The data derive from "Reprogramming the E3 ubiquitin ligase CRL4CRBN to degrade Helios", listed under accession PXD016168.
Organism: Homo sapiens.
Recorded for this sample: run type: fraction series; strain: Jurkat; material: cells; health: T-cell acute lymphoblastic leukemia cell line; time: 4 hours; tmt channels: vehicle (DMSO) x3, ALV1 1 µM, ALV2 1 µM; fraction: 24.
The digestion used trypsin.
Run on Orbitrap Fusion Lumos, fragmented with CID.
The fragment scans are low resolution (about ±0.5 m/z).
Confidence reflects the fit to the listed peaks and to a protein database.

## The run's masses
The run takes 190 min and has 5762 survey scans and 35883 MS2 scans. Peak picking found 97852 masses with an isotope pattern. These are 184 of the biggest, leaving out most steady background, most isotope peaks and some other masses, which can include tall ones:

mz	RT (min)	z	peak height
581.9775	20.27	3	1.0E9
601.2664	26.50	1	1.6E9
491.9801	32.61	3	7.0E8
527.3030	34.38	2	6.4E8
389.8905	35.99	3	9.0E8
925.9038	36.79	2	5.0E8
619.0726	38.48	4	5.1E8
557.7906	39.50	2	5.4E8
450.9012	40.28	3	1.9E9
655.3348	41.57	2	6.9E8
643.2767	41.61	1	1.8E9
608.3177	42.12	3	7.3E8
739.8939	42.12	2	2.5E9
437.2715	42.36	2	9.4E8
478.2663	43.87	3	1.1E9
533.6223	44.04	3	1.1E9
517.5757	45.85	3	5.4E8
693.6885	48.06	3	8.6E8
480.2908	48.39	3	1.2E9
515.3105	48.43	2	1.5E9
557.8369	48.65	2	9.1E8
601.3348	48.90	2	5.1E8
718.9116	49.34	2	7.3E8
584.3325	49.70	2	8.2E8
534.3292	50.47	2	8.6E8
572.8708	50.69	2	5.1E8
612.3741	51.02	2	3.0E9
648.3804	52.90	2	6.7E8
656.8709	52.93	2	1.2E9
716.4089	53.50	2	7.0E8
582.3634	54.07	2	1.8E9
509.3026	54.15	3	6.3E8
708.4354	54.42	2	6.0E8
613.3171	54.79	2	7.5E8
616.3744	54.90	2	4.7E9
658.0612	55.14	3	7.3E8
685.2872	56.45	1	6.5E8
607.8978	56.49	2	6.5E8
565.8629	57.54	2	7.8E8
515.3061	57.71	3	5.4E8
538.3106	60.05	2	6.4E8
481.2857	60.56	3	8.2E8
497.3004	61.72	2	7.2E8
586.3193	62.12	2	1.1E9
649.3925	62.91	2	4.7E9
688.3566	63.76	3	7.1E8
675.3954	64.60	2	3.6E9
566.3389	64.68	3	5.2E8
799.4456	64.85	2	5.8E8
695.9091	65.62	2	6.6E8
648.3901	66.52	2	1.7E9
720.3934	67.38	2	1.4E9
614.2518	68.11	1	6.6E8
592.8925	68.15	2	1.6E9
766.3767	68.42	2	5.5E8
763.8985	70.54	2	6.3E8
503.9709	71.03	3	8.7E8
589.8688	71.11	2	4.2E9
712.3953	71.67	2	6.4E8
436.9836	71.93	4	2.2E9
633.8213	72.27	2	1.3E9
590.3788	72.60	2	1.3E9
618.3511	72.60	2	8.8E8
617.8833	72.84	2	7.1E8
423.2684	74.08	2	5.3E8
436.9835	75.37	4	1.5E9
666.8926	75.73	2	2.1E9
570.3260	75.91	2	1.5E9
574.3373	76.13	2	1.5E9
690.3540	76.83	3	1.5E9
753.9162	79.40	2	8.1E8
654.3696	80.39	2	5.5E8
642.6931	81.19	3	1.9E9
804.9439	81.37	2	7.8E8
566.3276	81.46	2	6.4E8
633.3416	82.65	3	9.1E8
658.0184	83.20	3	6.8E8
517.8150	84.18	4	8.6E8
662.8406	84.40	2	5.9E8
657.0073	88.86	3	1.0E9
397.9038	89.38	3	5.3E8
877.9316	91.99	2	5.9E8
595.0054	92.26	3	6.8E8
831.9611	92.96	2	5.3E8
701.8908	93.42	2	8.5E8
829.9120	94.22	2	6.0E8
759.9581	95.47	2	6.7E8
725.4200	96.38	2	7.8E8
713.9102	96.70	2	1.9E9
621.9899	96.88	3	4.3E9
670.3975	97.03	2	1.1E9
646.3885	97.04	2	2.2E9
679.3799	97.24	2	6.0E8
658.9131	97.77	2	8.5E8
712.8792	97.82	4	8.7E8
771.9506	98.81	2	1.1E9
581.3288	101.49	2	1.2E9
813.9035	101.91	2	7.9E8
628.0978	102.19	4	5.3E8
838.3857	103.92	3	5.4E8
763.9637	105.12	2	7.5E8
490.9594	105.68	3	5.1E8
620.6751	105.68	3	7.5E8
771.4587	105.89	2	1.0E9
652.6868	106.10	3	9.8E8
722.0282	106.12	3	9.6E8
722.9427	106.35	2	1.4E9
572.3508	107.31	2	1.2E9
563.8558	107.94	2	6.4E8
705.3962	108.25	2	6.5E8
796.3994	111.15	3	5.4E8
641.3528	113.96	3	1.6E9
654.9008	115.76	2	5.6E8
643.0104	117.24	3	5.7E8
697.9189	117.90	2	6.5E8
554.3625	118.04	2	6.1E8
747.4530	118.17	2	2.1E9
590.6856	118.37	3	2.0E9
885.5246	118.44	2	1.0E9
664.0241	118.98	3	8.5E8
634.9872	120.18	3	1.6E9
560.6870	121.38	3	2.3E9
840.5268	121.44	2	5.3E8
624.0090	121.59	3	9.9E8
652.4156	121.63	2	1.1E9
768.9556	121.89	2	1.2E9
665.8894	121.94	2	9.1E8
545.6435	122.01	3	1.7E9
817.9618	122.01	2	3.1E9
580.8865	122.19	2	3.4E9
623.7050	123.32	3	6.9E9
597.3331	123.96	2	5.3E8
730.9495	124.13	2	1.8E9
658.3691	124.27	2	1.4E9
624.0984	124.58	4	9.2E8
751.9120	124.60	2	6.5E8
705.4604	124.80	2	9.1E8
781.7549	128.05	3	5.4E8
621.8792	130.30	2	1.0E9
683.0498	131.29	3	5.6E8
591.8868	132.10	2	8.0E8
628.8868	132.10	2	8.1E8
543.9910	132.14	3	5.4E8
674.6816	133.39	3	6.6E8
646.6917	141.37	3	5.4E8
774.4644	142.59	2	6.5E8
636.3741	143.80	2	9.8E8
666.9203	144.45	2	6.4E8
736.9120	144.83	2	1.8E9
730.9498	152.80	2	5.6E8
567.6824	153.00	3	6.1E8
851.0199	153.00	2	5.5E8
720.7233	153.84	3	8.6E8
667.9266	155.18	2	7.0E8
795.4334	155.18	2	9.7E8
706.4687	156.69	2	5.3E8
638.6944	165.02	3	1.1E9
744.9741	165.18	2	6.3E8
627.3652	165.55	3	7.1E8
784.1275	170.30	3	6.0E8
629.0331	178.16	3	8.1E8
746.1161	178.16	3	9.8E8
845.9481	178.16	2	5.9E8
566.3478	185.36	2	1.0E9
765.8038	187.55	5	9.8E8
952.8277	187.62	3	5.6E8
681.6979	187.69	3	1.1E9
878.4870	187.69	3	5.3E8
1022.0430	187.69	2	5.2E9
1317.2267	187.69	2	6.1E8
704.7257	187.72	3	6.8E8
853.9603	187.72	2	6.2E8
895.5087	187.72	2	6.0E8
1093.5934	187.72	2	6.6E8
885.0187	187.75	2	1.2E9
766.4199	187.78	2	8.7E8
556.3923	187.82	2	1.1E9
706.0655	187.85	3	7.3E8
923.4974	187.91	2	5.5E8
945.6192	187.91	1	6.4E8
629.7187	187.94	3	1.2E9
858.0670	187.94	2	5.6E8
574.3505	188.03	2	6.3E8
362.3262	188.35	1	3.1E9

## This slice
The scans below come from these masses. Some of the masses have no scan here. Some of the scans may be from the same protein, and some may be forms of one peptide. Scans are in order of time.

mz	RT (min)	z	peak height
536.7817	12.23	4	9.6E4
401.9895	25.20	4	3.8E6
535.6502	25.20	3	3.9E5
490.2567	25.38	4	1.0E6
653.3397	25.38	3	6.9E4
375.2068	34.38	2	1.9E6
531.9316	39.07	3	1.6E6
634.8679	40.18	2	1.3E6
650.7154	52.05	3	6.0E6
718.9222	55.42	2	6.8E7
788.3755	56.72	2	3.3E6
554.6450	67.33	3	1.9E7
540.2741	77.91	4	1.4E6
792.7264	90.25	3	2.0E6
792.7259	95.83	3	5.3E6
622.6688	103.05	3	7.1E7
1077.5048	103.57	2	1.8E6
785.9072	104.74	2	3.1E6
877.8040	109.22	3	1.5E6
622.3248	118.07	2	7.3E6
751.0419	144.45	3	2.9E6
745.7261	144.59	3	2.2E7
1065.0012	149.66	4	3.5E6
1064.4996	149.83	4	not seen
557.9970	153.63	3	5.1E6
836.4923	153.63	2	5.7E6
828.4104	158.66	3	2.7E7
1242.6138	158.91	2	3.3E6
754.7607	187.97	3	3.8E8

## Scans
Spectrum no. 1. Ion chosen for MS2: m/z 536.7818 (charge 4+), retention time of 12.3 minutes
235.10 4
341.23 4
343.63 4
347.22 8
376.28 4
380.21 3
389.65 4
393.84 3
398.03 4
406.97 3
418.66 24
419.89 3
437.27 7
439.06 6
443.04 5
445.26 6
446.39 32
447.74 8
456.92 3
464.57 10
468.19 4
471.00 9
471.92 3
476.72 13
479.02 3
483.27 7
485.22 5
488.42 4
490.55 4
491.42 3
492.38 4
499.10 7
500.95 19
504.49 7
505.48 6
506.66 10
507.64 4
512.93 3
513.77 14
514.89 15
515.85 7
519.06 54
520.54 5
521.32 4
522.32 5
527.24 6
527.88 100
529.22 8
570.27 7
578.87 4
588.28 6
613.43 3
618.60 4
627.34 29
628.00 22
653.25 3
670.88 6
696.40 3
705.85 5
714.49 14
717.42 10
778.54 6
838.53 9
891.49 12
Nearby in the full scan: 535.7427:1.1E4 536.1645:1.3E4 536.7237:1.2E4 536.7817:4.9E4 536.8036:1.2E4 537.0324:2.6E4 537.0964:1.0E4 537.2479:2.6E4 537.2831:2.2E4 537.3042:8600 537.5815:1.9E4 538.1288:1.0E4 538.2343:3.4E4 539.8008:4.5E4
What it could be:
#1 (+229.16)-SPSSESSPQHPTPPARPR | 0.99
Labelled peaks:
y11^3+	418.66
y8^2+ or b7^2+	446.39
y13^3+	476.72
b3-H2O	483.27
y9^2+	514.89
y10^2+	578.87
b4	588.28
y11^2+ or b10^2+	627.34
y12^2+	670.88
y13^2+	714.49
b5	717.42
y8 or b7	891.49

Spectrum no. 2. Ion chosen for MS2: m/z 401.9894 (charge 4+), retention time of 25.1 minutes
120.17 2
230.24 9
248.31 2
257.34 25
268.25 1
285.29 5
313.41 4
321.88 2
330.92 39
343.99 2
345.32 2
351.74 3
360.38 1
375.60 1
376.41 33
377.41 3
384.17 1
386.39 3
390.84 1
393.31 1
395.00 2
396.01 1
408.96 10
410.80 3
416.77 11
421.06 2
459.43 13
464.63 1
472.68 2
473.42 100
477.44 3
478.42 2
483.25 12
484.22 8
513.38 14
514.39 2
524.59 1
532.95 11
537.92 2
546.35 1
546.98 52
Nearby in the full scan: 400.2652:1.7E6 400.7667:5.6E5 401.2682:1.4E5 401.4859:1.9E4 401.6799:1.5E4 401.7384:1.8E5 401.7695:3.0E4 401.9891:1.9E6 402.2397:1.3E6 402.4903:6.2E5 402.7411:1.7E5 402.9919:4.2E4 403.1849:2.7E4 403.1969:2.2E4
What it could be:
#1 (+229.16)-DK(+229.16)NEFHK(+229.16) | 0.99
Labelled peaks:
F immonium	120.17
y2^2+	257.34
y3^2+	330.92
b2^2+	351.74
y1	376.41
y1 isotope	377.41
y4-H2O^2+	386.39
b3^2+	408.96
b4^2+	473.42
y2	513.38
y2 isotope	514.39
b5-H2O^2+	537.92
b5^2+	546.98

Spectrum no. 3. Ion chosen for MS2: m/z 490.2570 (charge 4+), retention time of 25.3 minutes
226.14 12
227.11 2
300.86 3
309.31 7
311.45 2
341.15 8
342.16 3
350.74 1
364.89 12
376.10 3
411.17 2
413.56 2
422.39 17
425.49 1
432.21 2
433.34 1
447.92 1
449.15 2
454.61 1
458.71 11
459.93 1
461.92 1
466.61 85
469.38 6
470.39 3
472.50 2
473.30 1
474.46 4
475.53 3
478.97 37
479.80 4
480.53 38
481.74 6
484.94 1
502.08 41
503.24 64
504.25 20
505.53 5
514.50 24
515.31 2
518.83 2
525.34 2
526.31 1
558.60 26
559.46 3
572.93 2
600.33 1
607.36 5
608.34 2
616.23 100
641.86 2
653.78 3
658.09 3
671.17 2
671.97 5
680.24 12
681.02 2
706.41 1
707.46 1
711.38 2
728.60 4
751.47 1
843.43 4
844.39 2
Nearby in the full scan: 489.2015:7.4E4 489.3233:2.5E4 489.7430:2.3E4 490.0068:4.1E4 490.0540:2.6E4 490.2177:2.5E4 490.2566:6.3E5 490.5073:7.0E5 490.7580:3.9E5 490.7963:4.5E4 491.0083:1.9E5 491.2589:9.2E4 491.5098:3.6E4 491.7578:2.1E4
What it could be:
#1 (+229.16)-DSAPQDLAPQVSAHHR | 0.99
Labelled peaks:
b5^2+	364.89
b6^2+	422.39
y3	449.15
y8^2+	466.61
b7^2+	478.97
y9^2+	502.08
b3	503.24
b3 isotope	504.25
b8^2+	514.50
y10^2+	558.60
y5	607.36
y5 isotope	608.34
y11^2+	616.23
y12^2+	680.24
b6	843.43
b6 isotope	844.39

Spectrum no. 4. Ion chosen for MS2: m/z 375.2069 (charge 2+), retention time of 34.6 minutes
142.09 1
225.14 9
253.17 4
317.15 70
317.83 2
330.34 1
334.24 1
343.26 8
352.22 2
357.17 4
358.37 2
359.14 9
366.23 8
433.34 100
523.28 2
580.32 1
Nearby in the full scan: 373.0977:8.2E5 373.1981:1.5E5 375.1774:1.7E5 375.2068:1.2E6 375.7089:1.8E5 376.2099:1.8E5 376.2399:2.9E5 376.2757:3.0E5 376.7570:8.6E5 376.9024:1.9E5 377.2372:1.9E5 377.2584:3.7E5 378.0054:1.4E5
What it could be: no reliable match

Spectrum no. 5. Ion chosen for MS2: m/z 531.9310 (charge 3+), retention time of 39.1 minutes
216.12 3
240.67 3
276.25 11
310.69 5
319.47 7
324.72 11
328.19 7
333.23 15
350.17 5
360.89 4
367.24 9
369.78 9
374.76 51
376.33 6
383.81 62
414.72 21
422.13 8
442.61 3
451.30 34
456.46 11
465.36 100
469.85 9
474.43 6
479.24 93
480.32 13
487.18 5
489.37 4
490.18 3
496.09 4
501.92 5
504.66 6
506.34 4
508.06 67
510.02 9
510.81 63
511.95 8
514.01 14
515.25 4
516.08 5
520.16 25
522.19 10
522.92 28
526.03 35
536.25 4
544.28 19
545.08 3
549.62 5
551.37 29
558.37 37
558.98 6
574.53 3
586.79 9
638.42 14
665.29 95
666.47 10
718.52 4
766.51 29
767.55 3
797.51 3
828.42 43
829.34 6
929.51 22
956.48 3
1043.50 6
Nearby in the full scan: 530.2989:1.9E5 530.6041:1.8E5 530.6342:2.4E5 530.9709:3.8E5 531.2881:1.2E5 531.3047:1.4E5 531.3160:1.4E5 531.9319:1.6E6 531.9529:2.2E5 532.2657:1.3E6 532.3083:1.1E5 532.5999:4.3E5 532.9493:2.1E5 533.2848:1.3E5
What it could be:
#1 (+229.16)-HLASQYWGC(+57.02)SR | 0.99
Labelled peaks:
b3^2+	276.25
y5^2+	333.23
b1	367.24
b5-H2O^2+	374.76
b5^2+	383.81
y6^2+	414.72
y3	422.13
b6-H2O^2+	456.46
b6^2+	465.36
y7-H2O^2+	469.85
y4	479.24
y8^2+	522.19
precursor-H2O^3+	526.03
b3	551.37
b7^2+	558.37
b8^2+	586.79
b4	638.42
y5	665.29
y5 isotope	666.47
b5	766.51
b5 isotope	767.55
y6	828.42
y6 isotope	829.34
b6	929.51
y7	956.48
y8	1043.50

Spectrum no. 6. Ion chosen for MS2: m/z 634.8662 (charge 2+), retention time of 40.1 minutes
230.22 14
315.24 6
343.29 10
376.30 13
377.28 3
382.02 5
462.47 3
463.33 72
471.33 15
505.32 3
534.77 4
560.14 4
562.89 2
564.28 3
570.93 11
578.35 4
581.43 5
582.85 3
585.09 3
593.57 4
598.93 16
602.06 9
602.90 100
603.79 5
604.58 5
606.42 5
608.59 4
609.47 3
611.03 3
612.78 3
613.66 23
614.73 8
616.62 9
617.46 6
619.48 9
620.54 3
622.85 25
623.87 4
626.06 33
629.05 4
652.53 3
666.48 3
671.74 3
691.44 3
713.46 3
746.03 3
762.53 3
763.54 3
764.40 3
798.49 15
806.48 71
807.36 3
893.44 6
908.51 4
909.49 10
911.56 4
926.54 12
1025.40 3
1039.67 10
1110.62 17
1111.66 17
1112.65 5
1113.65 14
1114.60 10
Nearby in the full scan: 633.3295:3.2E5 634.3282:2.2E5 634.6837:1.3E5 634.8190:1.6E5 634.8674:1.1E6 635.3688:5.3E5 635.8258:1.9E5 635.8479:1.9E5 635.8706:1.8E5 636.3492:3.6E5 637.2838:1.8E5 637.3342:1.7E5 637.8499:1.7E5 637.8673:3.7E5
What it could be:
#1 (+229.16)-LQYGDSK(+229.16) | 0.65
Labelled peaks:
a1	315.24
b1	343.29
y1	376.30
y1 isotope	377.28
y2	463.33
b2	471.33
y3	578.35
a3	606.42
precursor-H2O^2+	626.06
b4	691.44
y5	798.49
b5	806.48
b5 isotope	807.36
b6	893.44
y6-H2O	908.51
y6-NH3	909.49
y6	926.54

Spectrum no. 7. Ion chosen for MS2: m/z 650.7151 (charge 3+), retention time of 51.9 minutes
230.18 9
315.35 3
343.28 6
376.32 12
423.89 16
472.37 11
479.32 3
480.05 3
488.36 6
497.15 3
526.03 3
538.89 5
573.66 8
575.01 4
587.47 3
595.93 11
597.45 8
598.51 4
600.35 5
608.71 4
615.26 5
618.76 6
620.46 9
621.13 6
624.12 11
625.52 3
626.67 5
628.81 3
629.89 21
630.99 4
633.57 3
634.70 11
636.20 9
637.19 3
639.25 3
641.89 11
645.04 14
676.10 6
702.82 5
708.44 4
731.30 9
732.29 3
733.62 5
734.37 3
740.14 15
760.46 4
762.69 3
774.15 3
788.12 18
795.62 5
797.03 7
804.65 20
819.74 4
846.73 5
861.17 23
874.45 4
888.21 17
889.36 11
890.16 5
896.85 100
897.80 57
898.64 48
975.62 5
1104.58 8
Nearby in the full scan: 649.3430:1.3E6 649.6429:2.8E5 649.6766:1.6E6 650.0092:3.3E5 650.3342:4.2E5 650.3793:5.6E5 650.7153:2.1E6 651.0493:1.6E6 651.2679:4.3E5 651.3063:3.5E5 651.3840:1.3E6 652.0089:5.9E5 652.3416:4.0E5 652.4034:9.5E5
What it could be:
#1 (+229.16)-LEQC(+57.02)NTELK(+229.16)K(+229.16) | 0.99
Labelled peaks:
a1	315.35
b1	343.28
y1	376.32
y3^2+	423.89
b2	472.37
y5^2+	538.89
y6^2+	595.93
b3	600.35
precursor-H2O^3+	645.04
y7^2+	676.10
y2	733.62
y8^2+	740.14
b4	760.46
b9^2+	788.12
y9^2+	804.65
y3	846.73
b5	874.45
b7	1104.58

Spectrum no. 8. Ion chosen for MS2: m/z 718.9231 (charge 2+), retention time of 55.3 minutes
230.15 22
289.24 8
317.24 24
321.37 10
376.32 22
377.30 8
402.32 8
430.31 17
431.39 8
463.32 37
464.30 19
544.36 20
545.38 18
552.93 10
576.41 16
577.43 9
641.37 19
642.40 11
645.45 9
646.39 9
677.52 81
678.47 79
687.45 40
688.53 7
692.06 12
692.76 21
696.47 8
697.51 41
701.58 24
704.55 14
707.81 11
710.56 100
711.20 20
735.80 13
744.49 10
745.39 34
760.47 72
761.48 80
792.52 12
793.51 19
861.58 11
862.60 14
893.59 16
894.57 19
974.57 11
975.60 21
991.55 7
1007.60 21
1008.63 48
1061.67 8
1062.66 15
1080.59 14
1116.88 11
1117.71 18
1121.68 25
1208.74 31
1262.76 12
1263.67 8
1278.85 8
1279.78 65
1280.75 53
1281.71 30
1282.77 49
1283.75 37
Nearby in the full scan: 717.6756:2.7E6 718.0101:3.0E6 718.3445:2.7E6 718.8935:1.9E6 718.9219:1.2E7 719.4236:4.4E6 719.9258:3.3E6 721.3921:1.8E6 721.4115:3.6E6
What it could be:
#1 (+229.16)-SINTDTLSK(+229.16) | 0.99
Labelled peaks:
a1	289.24
b1	317.24
y1	376.32
y1 isotope	377.30
a2	402.32
b2	430.31
y2	463.32
b3	544.36
y3	576.41
b4	645.45
y4	677.52
b5	760.47
y5	792.52
b6	861.58
y6	893.59
b7	974.57
y7	1007.60
b8	1061.67

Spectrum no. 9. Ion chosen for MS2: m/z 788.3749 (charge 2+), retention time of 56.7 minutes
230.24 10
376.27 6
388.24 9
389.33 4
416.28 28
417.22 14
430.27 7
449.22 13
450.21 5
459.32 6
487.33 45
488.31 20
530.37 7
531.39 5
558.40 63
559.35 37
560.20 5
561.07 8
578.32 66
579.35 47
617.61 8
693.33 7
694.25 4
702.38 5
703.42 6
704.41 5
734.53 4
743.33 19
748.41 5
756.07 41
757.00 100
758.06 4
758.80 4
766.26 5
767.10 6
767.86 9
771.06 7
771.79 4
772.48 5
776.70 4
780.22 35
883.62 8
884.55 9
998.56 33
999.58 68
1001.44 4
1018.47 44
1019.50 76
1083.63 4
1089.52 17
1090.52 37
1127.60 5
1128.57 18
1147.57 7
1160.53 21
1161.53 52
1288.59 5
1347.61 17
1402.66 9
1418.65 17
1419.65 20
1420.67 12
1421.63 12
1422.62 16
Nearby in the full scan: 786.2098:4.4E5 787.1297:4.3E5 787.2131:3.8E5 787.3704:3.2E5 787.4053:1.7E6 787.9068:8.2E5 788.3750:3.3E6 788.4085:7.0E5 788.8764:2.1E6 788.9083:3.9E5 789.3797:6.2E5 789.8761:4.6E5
What it could be:
#1 (+229.16)-WAAPEVDEC(+57.02)NR | 0.99
Labelled peaks:
a1	388.24
b1	416.28
y3	449.22
y3 isotope	450.21
a2	459.32
b2	487.33
a3	530.37
b3	558.40
y4	578.32
y5	693.33
precursor-NH3^2+	780.22
b6	883.62
b7	998.56
y8-NH3	1001.44
y8	1018.47
y9	1089.52
b8	1127.60
y10	1160.53

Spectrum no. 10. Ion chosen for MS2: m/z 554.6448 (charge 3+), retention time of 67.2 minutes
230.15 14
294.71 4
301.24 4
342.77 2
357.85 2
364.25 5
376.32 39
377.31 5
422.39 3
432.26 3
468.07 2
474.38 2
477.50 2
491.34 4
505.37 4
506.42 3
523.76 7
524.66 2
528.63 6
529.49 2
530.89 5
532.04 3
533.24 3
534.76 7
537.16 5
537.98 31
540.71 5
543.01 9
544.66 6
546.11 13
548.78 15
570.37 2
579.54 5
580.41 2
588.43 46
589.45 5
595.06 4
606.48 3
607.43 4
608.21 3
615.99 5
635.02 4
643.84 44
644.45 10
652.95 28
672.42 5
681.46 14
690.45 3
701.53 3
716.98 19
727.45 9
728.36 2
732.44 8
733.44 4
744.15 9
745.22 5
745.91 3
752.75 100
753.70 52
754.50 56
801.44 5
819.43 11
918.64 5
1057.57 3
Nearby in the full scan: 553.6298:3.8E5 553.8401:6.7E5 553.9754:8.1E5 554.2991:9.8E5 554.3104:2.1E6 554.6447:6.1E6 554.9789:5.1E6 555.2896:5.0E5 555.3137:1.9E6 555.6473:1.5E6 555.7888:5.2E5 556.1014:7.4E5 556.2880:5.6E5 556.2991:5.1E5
What it could be:
#1 (+229.16)-AMNWSVRPDK(+229.16) | 0.99
Labelled peaks:
y3^2+	294.71
b1	301.24
y1	376.32
y1 isotope	377.31
y5^2+	422.39
b2	432.26
y2	491.34
b7^2+	537.98
precursor-H2O^3+	548.78
y3-H2O	570.37
y3	588.43
y3 isotope	589.45
y8^2+	615.99
b9^2+	643.84
y9^2+	681.46
y4-NH3	727.45
y4-NH3 isotope	728.36
b4	732.44
b4 isotope	733.44
b5-H2O	801.44
b5	819.43
b6	918.64
b7-NH3	1057.57

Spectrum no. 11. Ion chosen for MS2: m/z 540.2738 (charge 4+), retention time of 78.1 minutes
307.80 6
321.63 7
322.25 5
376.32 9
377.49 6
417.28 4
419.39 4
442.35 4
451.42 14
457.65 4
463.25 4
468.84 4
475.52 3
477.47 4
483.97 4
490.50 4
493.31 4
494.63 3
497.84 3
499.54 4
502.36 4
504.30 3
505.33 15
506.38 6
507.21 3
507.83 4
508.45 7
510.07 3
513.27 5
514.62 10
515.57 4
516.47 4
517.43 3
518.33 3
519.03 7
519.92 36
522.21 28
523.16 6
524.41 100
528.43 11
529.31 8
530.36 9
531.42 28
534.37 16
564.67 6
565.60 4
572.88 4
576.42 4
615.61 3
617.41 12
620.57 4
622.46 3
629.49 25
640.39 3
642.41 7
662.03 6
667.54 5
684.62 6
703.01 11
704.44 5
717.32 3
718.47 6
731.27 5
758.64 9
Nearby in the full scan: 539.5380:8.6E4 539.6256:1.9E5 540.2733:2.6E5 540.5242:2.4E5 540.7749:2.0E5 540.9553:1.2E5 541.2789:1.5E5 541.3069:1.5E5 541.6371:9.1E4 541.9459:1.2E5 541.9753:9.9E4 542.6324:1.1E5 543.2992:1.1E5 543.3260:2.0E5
What it could be:
#1 (+229.16)-QFHMQLNEM(+15.99)HSLLER | 0.75
#2 (+229.16)-QFHM(+15.99)QLNEMHSLLER | 0.25
Same sequence; the site is what is uncertain.
Labelled peaks (top candidate):
y3	417.28
y7^2+ or b5^2+	451.42
b2	505.33
b2 isotope	506.38
b10^3+	514.62
y4	530.36
y5	617.41
y10^2+ or b8^2+	629.49
b3	642.41
b9^2+	703.01

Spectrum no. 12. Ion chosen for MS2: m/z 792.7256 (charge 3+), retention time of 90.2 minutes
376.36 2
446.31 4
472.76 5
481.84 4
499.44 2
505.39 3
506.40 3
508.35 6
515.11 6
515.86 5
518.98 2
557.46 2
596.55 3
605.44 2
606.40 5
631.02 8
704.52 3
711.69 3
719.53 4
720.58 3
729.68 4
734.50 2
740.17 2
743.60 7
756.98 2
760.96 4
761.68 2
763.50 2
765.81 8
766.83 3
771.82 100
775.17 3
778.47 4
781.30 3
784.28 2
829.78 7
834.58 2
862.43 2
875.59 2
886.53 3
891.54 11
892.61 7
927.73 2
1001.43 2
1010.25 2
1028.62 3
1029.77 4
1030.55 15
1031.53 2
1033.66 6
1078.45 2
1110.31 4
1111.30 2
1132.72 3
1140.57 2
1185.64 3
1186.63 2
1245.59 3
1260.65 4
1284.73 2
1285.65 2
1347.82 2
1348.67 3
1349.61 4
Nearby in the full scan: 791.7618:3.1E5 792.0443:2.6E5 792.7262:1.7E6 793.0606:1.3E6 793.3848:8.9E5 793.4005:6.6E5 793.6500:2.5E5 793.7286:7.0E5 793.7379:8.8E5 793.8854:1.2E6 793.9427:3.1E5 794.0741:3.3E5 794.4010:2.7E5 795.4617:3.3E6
What it could be:
#1 (+229.16)-EFVTGM(+15.99)SGMYHGDLTEK(+229.16) | 0.80
#2 (+229.16)-EFVTGMSGM(+15.99)YHGDLTEK(+229.16) | 0.20
Same sequence; the site is what is uncertain.
Labelled peaks (top candidate):
y1	376.36
y6^2+	446.31
y2	505.39
y8^2+	596.55
y3	606.40
y4	719.53
b11^2+	743.60
b12^2+	771.82
y6	891.54
y6 isotope	892.61
y7	1028.62
b9	1185.64
b9 isotope	1186.63
b10	1348.67

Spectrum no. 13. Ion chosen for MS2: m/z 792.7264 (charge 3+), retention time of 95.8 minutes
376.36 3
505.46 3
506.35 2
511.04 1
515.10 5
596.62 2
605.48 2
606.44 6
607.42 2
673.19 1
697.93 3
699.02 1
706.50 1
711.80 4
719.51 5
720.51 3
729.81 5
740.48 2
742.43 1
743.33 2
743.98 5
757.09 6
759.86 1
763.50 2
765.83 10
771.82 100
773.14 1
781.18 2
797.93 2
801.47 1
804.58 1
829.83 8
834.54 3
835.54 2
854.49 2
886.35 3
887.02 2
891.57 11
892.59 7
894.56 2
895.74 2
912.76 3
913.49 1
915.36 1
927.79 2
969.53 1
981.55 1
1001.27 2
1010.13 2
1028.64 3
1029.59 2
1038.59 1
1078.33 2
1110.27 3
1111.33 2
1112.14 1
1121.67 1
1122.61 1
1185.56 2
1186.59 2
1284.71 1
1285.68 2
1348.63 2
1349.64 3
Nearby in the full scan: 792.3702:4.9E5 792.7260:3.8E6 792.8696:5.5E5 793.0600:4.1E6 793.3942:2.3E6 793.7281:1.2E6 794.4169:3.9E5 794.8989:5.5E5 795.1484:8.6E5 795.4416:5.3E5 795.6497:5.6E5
What it could be:
#1 (+229.16)-EFVTGMSGM(+15.99)YHGDLTEK(+229.16) | 0.95
Labelled peaks:
y1	376.36
y2	505.46
b3	605.48
y3	606.44
y3 isotope	607.42
y4	719.51
b12^2+	771.82
b13^2+	829.83
y5	834.54
y5 isotope	835.54
y6	891.57
y6 isotope	892.59
y7	1028.64
y7 isotope	1029.59
b8	1038.59

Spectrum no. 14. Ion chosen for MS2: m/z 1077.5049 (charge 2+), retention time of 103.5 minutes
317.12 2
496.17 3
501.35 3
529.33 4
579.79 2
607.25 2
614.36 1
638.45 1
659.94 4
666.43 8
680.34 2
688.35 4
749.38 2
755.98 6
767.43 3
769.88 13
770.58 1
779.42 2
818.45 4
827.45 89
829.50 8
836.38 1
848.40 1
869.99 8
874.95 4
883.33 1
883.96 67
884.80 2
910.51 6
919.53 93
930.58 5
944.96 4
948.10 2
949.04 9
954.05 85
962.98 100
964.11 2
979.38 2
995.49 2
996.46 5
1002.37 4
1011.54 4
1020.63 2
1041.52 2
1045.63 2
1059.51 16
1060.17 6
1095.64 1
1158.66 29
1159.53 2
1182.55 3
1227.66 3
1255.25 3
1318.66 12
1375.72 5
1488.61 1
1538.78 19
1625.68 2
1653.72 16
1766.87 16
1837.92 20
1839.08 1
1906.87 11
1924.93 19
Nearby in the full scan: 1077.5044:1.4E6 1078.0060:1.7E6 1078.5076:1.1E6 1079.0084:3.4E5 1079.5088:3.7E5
What it could be:
#1 (+229.16)-EGLHYTEVC(+57.02)GYDIASPN | 0.99
Labelled peaks:
y3	317.12
b3	529.33
a4	638.45
b9^2+	659.94
b4	666.43
b10^2+	688.35
b11^2+	769.88
y7	779.42
y8-H2O	818.45
b12^2+	827.45
b5	829.50
y15^2+	869.99
b13^2+	883.96
b14^2+	919.53
b6	930.58
b15-H2O^2+	954.05
b15^2+	962.98
y9-NH3	979.38
y9	996.46
b16^2+	1011.54
b7-H2O	1041.52
b7	1059.51
b8	1158.66
b8 isotope	1159.53
b9	1318.66
b10	1375.72
b11	1538.78
y14	1625.68
b12	1653.72
b13	1766.87
b14	1837.92
b14 isotope	1839.08
b15-H2O	1906.87
b15	1924.93

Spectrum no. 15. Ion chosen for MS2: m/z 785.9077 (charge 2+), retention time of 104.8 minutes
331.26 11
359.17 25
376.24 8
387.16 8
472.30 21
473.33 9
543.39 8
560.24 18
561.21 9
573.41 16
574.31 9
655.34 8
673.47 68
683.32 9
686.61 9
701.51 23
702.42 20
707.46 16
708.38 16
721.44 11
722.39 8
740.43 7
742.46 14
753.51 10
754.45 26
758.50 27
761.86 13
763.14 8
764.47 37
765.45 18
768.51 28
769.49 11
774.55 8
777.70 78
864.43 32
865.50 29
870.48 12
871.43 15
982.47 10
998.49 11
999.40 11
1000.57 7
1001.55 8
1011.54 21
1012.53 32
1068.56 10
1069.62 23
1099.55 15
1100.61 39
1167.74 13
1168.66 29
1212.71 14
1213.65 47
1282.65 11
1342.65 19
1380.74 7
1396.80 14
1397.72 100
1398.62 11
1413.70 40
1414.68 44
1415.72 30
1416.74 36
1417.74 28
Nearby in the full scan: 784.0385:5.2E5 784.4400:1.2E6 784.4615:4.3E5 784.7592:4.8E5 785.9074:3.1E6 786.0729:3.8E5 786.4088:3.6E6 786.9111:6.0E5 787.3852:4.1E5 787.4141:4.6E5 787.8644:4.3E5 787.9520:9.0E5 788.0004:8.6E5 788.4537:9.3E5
What it could be:
#1 (+229.16)-ELTQYFGVNDR | 0.99
Labelled peaks:
a1	331.26
b1	359.17
y3-NH3	387.16
b2	472.30
b2 isotope	473.33
y5-NH3	543.39
y5	560.24
b3	573.41
a4	673.47
b4-H2O	683.32
b4	701.51
y6	707.46
precursor-NH3^2+	777.70
b5	864.43
y7	870.48
y8	998.49
b6	1011.54
b7	1068.56
y9	1099.55
b8	1167.74
y10	1212.71
b10	1396.80

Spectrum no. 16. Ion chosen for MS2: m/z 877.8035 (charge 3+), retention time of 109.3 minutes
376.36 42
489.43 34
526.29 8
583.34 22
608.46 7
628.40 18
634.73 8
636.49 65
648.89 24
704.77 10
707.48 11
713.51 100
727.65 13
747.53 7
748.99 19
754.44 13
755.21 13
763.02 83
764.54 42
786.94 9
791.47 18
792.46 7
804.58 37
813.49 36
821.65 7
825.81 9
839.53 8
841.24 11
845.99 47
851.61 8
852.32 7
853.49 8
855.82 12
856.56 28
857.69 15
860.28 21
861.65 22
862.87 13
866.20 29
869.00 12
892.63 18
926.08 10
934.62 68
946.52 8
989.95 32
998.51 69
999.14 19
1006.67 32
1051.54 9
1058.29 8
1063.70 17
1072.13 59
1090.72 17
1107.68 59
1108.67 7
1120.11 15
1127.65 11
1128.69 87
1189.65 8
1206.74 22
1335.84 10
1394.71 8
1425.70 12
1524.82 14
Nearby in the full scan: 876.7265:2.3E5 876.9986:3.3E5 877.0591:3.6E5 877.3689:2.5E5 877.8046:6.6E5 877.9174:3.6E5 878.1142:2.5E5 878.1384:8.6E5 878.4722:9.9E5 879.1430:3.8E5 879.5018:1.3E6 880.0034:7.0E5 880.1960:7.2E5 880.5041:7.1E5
What it could be:
#1 (+229.16)-QLHVTNENMEVTNQQFLK(+229.16) | 0.99
Labelled peaks:
y1	376.36
y2	489.43
b7^2+	526.29
b8^2+	583.34
b3	608.46
y3	636.49
b9^2+	648.89
b4	707.48
b10^2+	713.51
y4-NH3	747.53
b11^2+	763.02
y4	764.54
b12-H2O^2+	804.58
b12^2+	813.49
y12^2+	855.82
b13-H2O^2+	861.65
y5	892.63
b14^2+	934.62
b15^2+	998.51
y6	1006.67
b7	1051.54
b16^2+	1072.13
y7-NH3	1090.72
y7	1107.68
y7 isotope	1108.67
b17^2+	1128.69
y8-NH3	1189.65
y8	1206.74
y9	1335.84
b10	1425.70
b11	1524.82

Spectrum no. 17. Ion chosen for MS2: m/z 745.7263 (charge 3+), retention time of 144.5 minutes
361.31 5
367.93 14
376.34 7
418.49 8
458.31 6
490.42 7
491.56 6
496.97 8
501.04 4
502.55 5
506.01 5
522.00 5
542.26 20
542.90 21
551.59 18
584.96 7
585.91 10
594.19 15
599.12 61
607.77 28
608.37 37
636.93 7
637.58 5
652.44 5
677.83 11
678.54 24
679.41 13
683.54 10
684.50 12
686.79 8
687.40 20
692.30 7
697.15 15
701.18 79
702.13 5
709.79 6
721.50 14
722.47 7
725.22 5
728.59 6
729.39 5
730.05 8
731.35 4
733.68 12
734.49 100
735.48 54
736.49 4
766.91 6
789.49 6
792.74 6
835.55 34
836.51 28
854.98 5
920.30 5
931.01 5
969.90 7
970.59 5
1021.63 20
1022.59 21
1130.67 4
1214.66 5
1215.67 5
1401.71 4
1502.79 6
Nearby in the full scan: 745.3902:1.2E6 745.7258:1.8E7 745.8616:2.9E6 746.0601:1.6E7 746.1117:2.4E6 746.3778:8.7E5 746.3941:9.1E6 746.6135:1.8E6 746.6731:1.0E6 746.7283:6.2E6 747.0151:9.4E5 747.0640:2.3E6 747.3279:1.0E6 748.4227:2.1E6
What it could be:
#1 (+229.16)-LDGHTSC(+57.02)TLWTPFNK(+229.16) | 0.99
Labelled peaks:
y4^2+	367.93
y1	376.34
y5^2+	418.49
b2	458.31
y2	490.42
b7^2+	501.04
b8-H2O^2+	542.26
b8^2+	551.59
b9-H2O^2+	599.12
b9^2+	607.77
y3	637.58
b4	652.44
b10^2+	701.18
y4	734.49
y4 isotope	735.48
y11^2+	792.74
y5	835.55
y6	1021.63
b9	1214.66
b9 isotope	1215.67

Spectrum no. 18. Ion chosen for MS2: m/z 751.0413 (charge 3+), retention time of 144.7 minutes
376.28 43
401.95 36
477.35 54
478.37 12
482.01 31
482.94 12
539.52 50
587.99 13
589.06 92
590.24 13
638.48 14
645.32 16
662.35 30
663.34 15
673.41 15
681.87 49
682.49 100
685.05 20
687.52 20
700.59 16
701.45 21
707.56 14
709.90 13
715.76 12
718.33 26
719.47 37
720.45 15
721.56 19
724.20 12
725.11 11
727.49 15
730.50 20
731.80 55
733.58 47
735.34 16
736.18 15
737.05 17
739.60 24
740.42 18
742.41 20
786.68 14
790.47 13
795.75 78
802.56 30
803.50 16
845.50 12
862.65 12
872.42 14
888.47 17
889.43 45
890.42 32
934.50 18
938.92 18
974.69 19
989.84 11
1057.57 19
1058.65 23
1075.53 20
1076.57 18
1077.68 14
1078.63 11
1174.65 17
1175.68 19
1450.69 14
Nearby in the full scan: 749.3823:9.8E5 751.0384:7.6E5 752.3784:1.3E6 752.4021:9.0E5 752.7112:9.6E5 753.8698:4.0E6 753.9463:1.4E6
What it could be:
#1 DNFADVQVSVVDC(+57.02)PDLTK(+229.16) | 0.99
Labelled peaks:
y1	376.28
y5^2+	401.95
y2	477.35
y2 isotope	478.37
y6^2+	482.01
y7^2+	539.52
b11^2+	587.99
y8^2+	589.06
y9^2+	638.48
b12^2+ or b6-NH3	645.32
b6	662.35
b6 isotope	663.34
y10^2+	681.87
y11^2+	731.80
b7	790.47
y12^2+	795.75
y5	802.56
y5 isotope	803.50
b8-NH3	872.42
b8	889.43
b8 isotope	890.42
b17^2+	938.92
b10-H2O	1057.57
b10	1075.53
b10 isotope	1076.57
b11	1174.65

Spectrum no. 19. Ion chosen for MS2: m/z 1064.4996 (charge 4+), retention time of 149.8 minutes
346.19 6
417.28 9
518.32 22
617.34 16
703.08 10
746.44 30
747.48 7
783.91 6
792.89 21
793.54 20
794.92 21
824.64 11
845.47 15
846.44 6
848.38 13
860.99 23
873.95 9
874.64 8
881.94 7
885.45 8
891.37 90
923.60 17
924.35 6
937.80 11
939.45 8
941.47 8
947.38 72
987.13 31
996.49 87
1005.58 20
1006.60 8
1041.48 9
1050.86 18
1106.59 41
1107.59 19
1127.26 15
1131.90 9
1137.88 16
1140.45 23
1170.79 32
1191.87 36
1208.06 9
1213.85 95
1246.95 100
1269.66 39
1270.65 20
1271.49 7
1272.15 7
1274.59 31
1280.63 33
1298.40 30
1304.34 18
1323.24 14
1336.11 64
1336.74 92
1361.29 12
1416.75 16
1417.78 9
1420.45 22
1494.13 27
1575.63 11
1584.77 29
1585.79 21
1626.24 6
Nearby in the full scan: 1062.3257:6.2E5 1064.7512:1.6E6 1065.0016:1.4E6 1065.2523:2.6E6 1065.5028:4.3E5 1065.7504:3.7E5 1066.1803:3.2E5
What it could be:
#1 (+229.16)-GINQHVQNGYHGIVMNNFEC(+57.02)EPAFYTC(+57.02)VEVTAGNR | 0.99
Labelled peaks:
y3	346.19
y4	417.28
y5	518.32
y6	617.34
b17^3+	703.08
y7	746.44
y7 isotope	747.48
y14-H2O^2+	783.91
y14^2+	792.89
b19^3+	794.92
b13^2+	824.64
y8	845.47
y8 isotope	846.44
b14^2+	873.95
b21^3+	891.37
b22^3+	923.60
b15^2+	939.45
b23^3+	947.38
b24^3+ or b16^2+	996.49
y9	1005.58
b25^3+	1050.86
y10	1106.59
y10 isotope	1107.59
b18^2+	1127.26
b27^3+	1137.88
b28^3+	1170.79
b19^2+	1191.87
b29^3+	1213.85
b30^3+	1246.95
y11	1269.66
y11 isotope	1270.65
b31^3+	1280.63
b32^3+ or y22^2+	1304.34
b33^3+	1323.24
b21^2+	1336.11
y23^2+ or b34^3+	1361.29
y12	1416.75
y12 isotope	1417.78
b23^2+	1420.45
b24^2+	1494.13
b25^2+	1575.63
y14	1584.77
y14 isotope	1585.79
b26^2+	1626.24

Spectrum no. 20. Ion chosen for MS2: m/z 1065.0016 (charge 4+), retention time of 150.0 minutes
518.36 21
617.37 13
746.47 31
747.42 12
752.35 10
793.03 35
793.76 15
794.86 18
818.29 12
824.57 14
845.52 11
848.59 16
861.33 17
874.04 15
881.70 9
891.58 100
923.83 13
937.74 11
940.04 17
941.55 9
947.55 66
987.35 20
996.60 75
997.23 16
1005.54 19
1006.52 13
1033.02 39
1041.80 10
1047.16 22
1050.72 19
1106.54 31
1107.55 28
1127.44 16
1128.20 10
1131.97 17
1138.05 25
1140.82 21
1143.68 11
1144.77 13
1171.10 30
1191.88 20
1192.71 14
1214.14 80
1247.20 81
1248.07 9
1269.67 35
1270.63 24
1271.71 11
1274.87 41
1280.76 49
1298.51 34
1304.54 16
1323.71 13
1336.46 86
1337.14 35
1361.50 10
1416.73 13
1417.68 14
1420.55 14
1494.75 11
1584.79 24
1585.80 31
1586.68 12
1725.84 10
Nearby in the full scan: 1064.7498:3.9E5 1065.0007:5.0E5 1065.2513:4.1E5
What it could be:
#1 (+229.16)-GINQHVQNGYHGIVMNNFEC(+57.02)EPAFYTC(+57.02)VEVTAGNR picked at isotope +2 | 0.90
Labelled peaks:
y5	518.36
y6	617.37
y7	746.47
y7 isotope	747.42
y14^2+	793.03
b13^2+	824.57
y8	845.52
b14^2+	874.04
b21^3+	891.58
b22^3+	923.83
y16^2+	937.74
b23^3+	947.55
b16^2+ or b24^3+	996.60
y9	1005.54
y9 isotope	1006.52
b25^3+	1050.72
y10	1106.54
b18^2+	1127.44
b19^2+	1191.88
y11	1269.67
y11 isotope	1270.63
y22^2+	1304.54
b10-NH3 or y34^3+	1323.71
b21^2+	1336.46
y12	1416.73
y12 isotope	1417.68
b23^2+	1420.55
y14	1584.79

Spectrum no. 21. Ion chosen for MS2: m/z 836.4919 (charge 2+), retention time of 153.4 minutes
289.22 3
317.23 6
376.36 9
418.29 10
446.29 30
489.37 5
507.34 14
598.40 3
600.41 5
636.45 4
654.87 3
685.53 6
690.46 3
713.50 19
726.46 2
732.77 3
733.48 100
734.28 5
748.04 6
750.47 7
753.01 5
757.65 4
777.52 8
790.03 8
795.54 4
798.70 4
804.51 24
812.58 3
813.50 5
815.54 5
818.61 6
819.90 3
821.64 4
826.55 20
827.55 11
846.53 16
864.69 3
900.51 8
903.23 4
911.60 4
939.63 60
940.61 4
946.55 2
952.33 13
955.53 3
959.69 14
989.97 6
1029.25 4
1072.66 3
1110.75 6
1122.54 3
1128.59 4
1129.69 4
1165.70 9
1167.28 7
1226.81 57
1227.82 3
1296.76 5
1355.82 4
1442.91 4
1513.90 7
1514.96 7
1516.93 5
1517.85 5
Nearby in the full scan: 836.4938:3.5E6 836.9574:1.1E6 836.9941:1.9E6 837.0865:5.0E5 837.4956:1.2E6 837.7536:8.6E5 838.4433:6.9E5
What it could be:
#1 (+229.16)-SEPGLLIPEMK(+229.16) | 0.99
Labelled peaks:
a1	289.22
b1	317.23
y1	376.36
a2	418.29
b2	446.29
y2-H2O	489.37
y2	507.34
b4	600.41
y3	636.45
a5	685.53
b5	713.50
y4	733.48
y4 isotope	734.28
b6	826.55
y5	846.53
a7	911.60
b7	939.63
b7 isotope	940.61
y6	959.69
y7	1072.66
y8	1129.69
b9	1165.70
y9	1226.81
y9 isotope	1227.82
b10	1296.76
y10	1355.82

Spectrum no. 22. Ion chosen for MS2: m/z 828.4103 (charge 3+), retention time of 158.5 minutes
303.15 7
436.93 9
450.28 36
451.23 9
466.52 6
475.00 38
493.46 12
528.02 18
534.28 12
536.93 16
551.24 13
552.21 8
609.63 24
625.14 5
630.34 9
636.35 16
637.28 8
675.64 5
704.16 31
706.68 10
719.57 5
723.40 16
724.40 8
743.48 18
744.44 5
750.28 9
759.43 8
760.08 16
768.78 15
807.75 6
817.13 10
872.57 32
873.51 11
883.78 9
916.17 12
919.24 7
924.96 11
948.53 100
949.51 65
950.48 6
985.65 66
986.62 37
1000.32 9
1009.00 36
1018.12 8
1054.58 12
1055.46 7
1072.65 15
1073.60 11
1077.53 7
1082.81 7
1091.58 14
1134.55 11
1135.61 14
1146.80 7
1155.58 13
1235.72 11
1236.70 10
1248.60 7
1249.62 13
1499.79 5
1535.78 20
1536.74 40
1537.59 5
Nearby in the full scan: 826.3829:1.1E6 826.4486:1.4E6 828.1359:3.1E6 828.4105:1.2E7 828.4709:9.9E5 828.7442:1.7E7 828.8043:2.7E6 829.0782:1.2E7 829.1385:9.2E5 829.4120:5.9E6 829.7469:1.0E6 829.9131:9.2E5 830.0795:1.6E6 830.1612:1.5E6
What it could be:
#1 (+229.16)-NGASALEISYNGEPQSWFQR | 0.99
Labelled peaks:
y2	303.15
b7^2+	436.93
y3	450.28
y3 isotope	451.23
y7^2+	475.00
b8^2+	493.46
b9^2+	536.93
b10-H2O^2+	609.63
y10^2+	625.14
b5	630.34
y4	636.35
y4 isotope	637.28
b11^2+	675.64
b12^2+	704.16
y11^2+	706.68
y5	723.40
y5 isotope	724.40
b6	743.48
b6 isotope	744.44
y12^2+	750.28
b13-H2O^2+	759.43
b13^2+	768.78
b14^2+	817.13
b7	872.57
b7 isotope	873.51
y7	948.53
y7 isotope	949.51
b8	985.65
b8 isotope	986.62
b9-H2O	1054.58
b9-H2O isotope	1055.46
b9	1072.65
b9 isotope	1073.60
y8	1077.53
y9	1134.55
b10	1235.72
b10 isotope	1236.70
y10	1248.60
b13	1535.78

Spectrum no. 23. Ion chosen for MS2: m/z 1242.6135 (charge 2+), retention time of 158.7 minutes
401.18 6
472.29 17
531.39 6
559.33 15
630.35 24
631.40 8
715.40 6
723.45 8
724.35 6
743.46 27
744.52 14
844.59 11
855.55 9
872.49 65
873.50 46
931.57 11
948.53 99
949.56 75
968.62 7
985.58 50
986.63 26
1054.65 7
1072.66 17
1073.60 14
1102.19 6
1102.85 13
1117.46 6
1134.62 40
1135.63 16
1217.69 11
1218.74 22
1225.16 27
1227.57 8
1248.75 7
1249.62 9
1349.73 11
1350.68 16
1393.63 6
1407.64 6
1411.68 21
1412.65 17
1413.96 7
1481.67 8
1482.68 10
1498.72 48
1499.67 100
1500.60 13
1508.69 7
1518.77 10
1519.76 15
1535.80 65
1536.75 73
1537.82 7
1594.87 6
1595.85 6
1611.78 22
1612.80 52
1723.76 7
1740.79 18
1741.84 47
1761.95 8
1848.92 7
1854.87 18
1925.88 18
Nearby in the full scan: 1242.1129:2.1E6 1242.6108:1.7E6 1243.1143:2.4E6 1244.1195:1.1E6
Compared with scan 22, this peptide measures about 1.00 Da heavier. The peaks in common include scan 22's b5, b6, b7, b8, b9, y5, y7 and y9.
What it could be:
#1 (+229.16)-NGASALEISYN(+0.98)GEPQSWFQR | 0.90
Labelled peaks:
b2	401.18
b3	472.29
a4	531.39
b4	559.33
b5	630.35
b5 isotope	631.40
a6	715.40
y5	723.45
b6	743.46
b6 isotope	744.52
a7	844.59
b7-NH3	855.55
b7	872.49
b7 isotope	873.50
y7	948.53
y7 isotope	949.56
b8-NH3	968.62
b8	985.58
b8 isotope	986.63
b9-H2O	1054.65
b9	1072.66
b9 isotope	1073.60
y9-NH3	1117.46
y9	1134.62
y9 isotope	1135.63
b10-H2O	1217.69
b10-NH3	1218.74
y10	1249.62
b11	1350.68
b12	1407.64
y11	1412.65
y12-H2O	1481.67
y12-NH3	1482.68
y12	1499.67
y12 isotope	1500.60
a13	1508.69
b13-H2O	1518.77
b13-NH3	1519.76
b13	1536.75
b13 isotope	1537.82
y13-H2O	1594.87
y13-H2O isotope	1595.85
y13	1612.80
y14-H2O	1723.76
y14	1741.84
b15	1761.95
b16	1848.92
y15	1854.87
y16	1925.88

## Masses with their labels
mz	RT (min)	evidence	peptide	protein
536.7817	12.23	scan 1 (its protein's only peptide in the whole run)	(+229.16)-SPSSESSPQHPTPPARPR	MAP2K7 (rests on one peptide)
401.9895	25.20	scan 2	(+229.16)-DK(+229.16)NEFHK(+229.16)	WDR12
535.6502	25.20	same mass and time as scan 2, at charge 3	(+229.16)-DK(+229.16)NEFHK(+229.16)	WDR12
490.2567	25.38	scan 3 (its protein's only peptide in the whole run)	(+229.16)-DSAPQDLAPQVSAHHR	TBC1D10A (rests on one peptide)
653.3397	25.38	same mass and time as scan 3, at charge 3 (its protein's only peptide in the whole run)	(+229.16)-DSAPQDLAPQVSAHHR	TBC1D10A (rests on one peptide)
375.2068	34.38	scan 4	no label	-
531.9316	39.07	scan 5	(+229.16)-HLASQYWGC(+57.02)SR	TBC1D9B
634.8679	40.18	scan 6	(+229.16)-LQYGDSK(+229.16) (uncertain)	DYNC2I1, if the peptide is right
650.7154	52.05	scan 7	(+229.16)-LEQC(+57.02)NTELK(+229.16)K(+229.16)	SMC3
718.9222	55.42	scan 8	(+229.16)-SINTDTLSK(+229.16)	NEDD1
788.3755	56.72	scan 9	(+229.16)-WAAPEVDEC(+57.02)NR	DYNC2I1
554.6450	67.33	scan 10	(+229.16)-AMNWSVRPDK(+229.16)	DCAF7
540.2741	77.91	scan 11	(+229.16)-QFHMQLNEM(+15.99)HSLLER (site uncertain)	NEDD1
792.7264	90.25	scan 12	(+229.16)-EFVTGM(+15.99)SGMYHGDLTEK(+229.16) (site uncertain)	TBC1D9B
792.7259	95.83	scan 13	(+229.16)-EFVTGMSGM(+15.99)YHGDLTEK(+229.16)	TBC1D9B
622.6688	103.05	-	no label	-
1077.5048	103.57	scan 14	(+229.16)-EGLHYTEVC(+57.02)GYDIASPN	TPP2
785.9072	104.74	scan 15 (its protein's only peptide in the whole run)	(+229.16)-ELTQYFGVNDR	FAM204A (rests on one peptide)
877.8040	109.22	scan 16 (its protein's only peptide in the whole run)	(+229.16)-QLHVTNENMEVTNQQFLK(+229.16)	SCLT1 (rests on one peptide)
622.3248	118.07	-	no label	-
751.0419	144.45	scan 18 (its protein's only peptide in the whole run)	DNFADVQVSVVDC(+57.02)PDLTK(+229.16)	C11orf54 (rests on one peptide)
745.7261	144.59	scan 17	(+229.16)-LDGHTSC(+57.02)TLWTPFNK(+229.16)	TBC1D9B
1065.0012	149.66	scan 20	(+229.16)-GINQHVQNGYHGIVMNNFEC(+57.02)EPAFYTC(+57.02)VEVTAGNR picked at isotope +2	SMC3
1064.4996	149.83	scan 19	(+229.16)-GINQHVQNGYHGIVMNNFEC(+57.02)EPAFYTC(+57.02)VEVTAGNR	SMC3
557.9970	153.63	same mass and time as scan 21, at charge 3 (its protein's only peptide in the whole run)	(+229.16)-SEPGLLIPEMK(+229.16)	PLEKHM2 (rests on one peptide)
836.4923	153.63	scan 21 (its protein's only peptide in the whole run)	(+229.16)-SEPGLLIPEMK(+229.16)	PLEKHM2 (rests on one peptide)
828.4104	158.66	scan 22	(+229.16)-NGASALEISYNGEPQSWFQR	DNMT1
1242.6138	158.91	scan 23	(+229.16)-NGASALEISYN(+0.98)GEPQSWFQR	DNMT1
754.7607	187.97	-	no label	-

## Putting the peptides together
- Scans 5, 12, 13 and 17: 3 peptides of TBC1 domain family member 9B (TBC1D9B, Q66K14). These scans cover residues 302-316, 831-841 and 903-919 of its 1250 residues.
- Scans 7, 19 and 20: 2 peptides of Structural maintenance of chromosomes protein 3 (SMC3, Q9UQE7). These scans cover residues 523-557 and 969-978 of its 1217 residues.
- Scans 8 and 11: 2 peptides of Protein NEDD1 (NEDD1, Q8NHV4). These scans cover residues 377-385 and 621-635 of its 660 residues.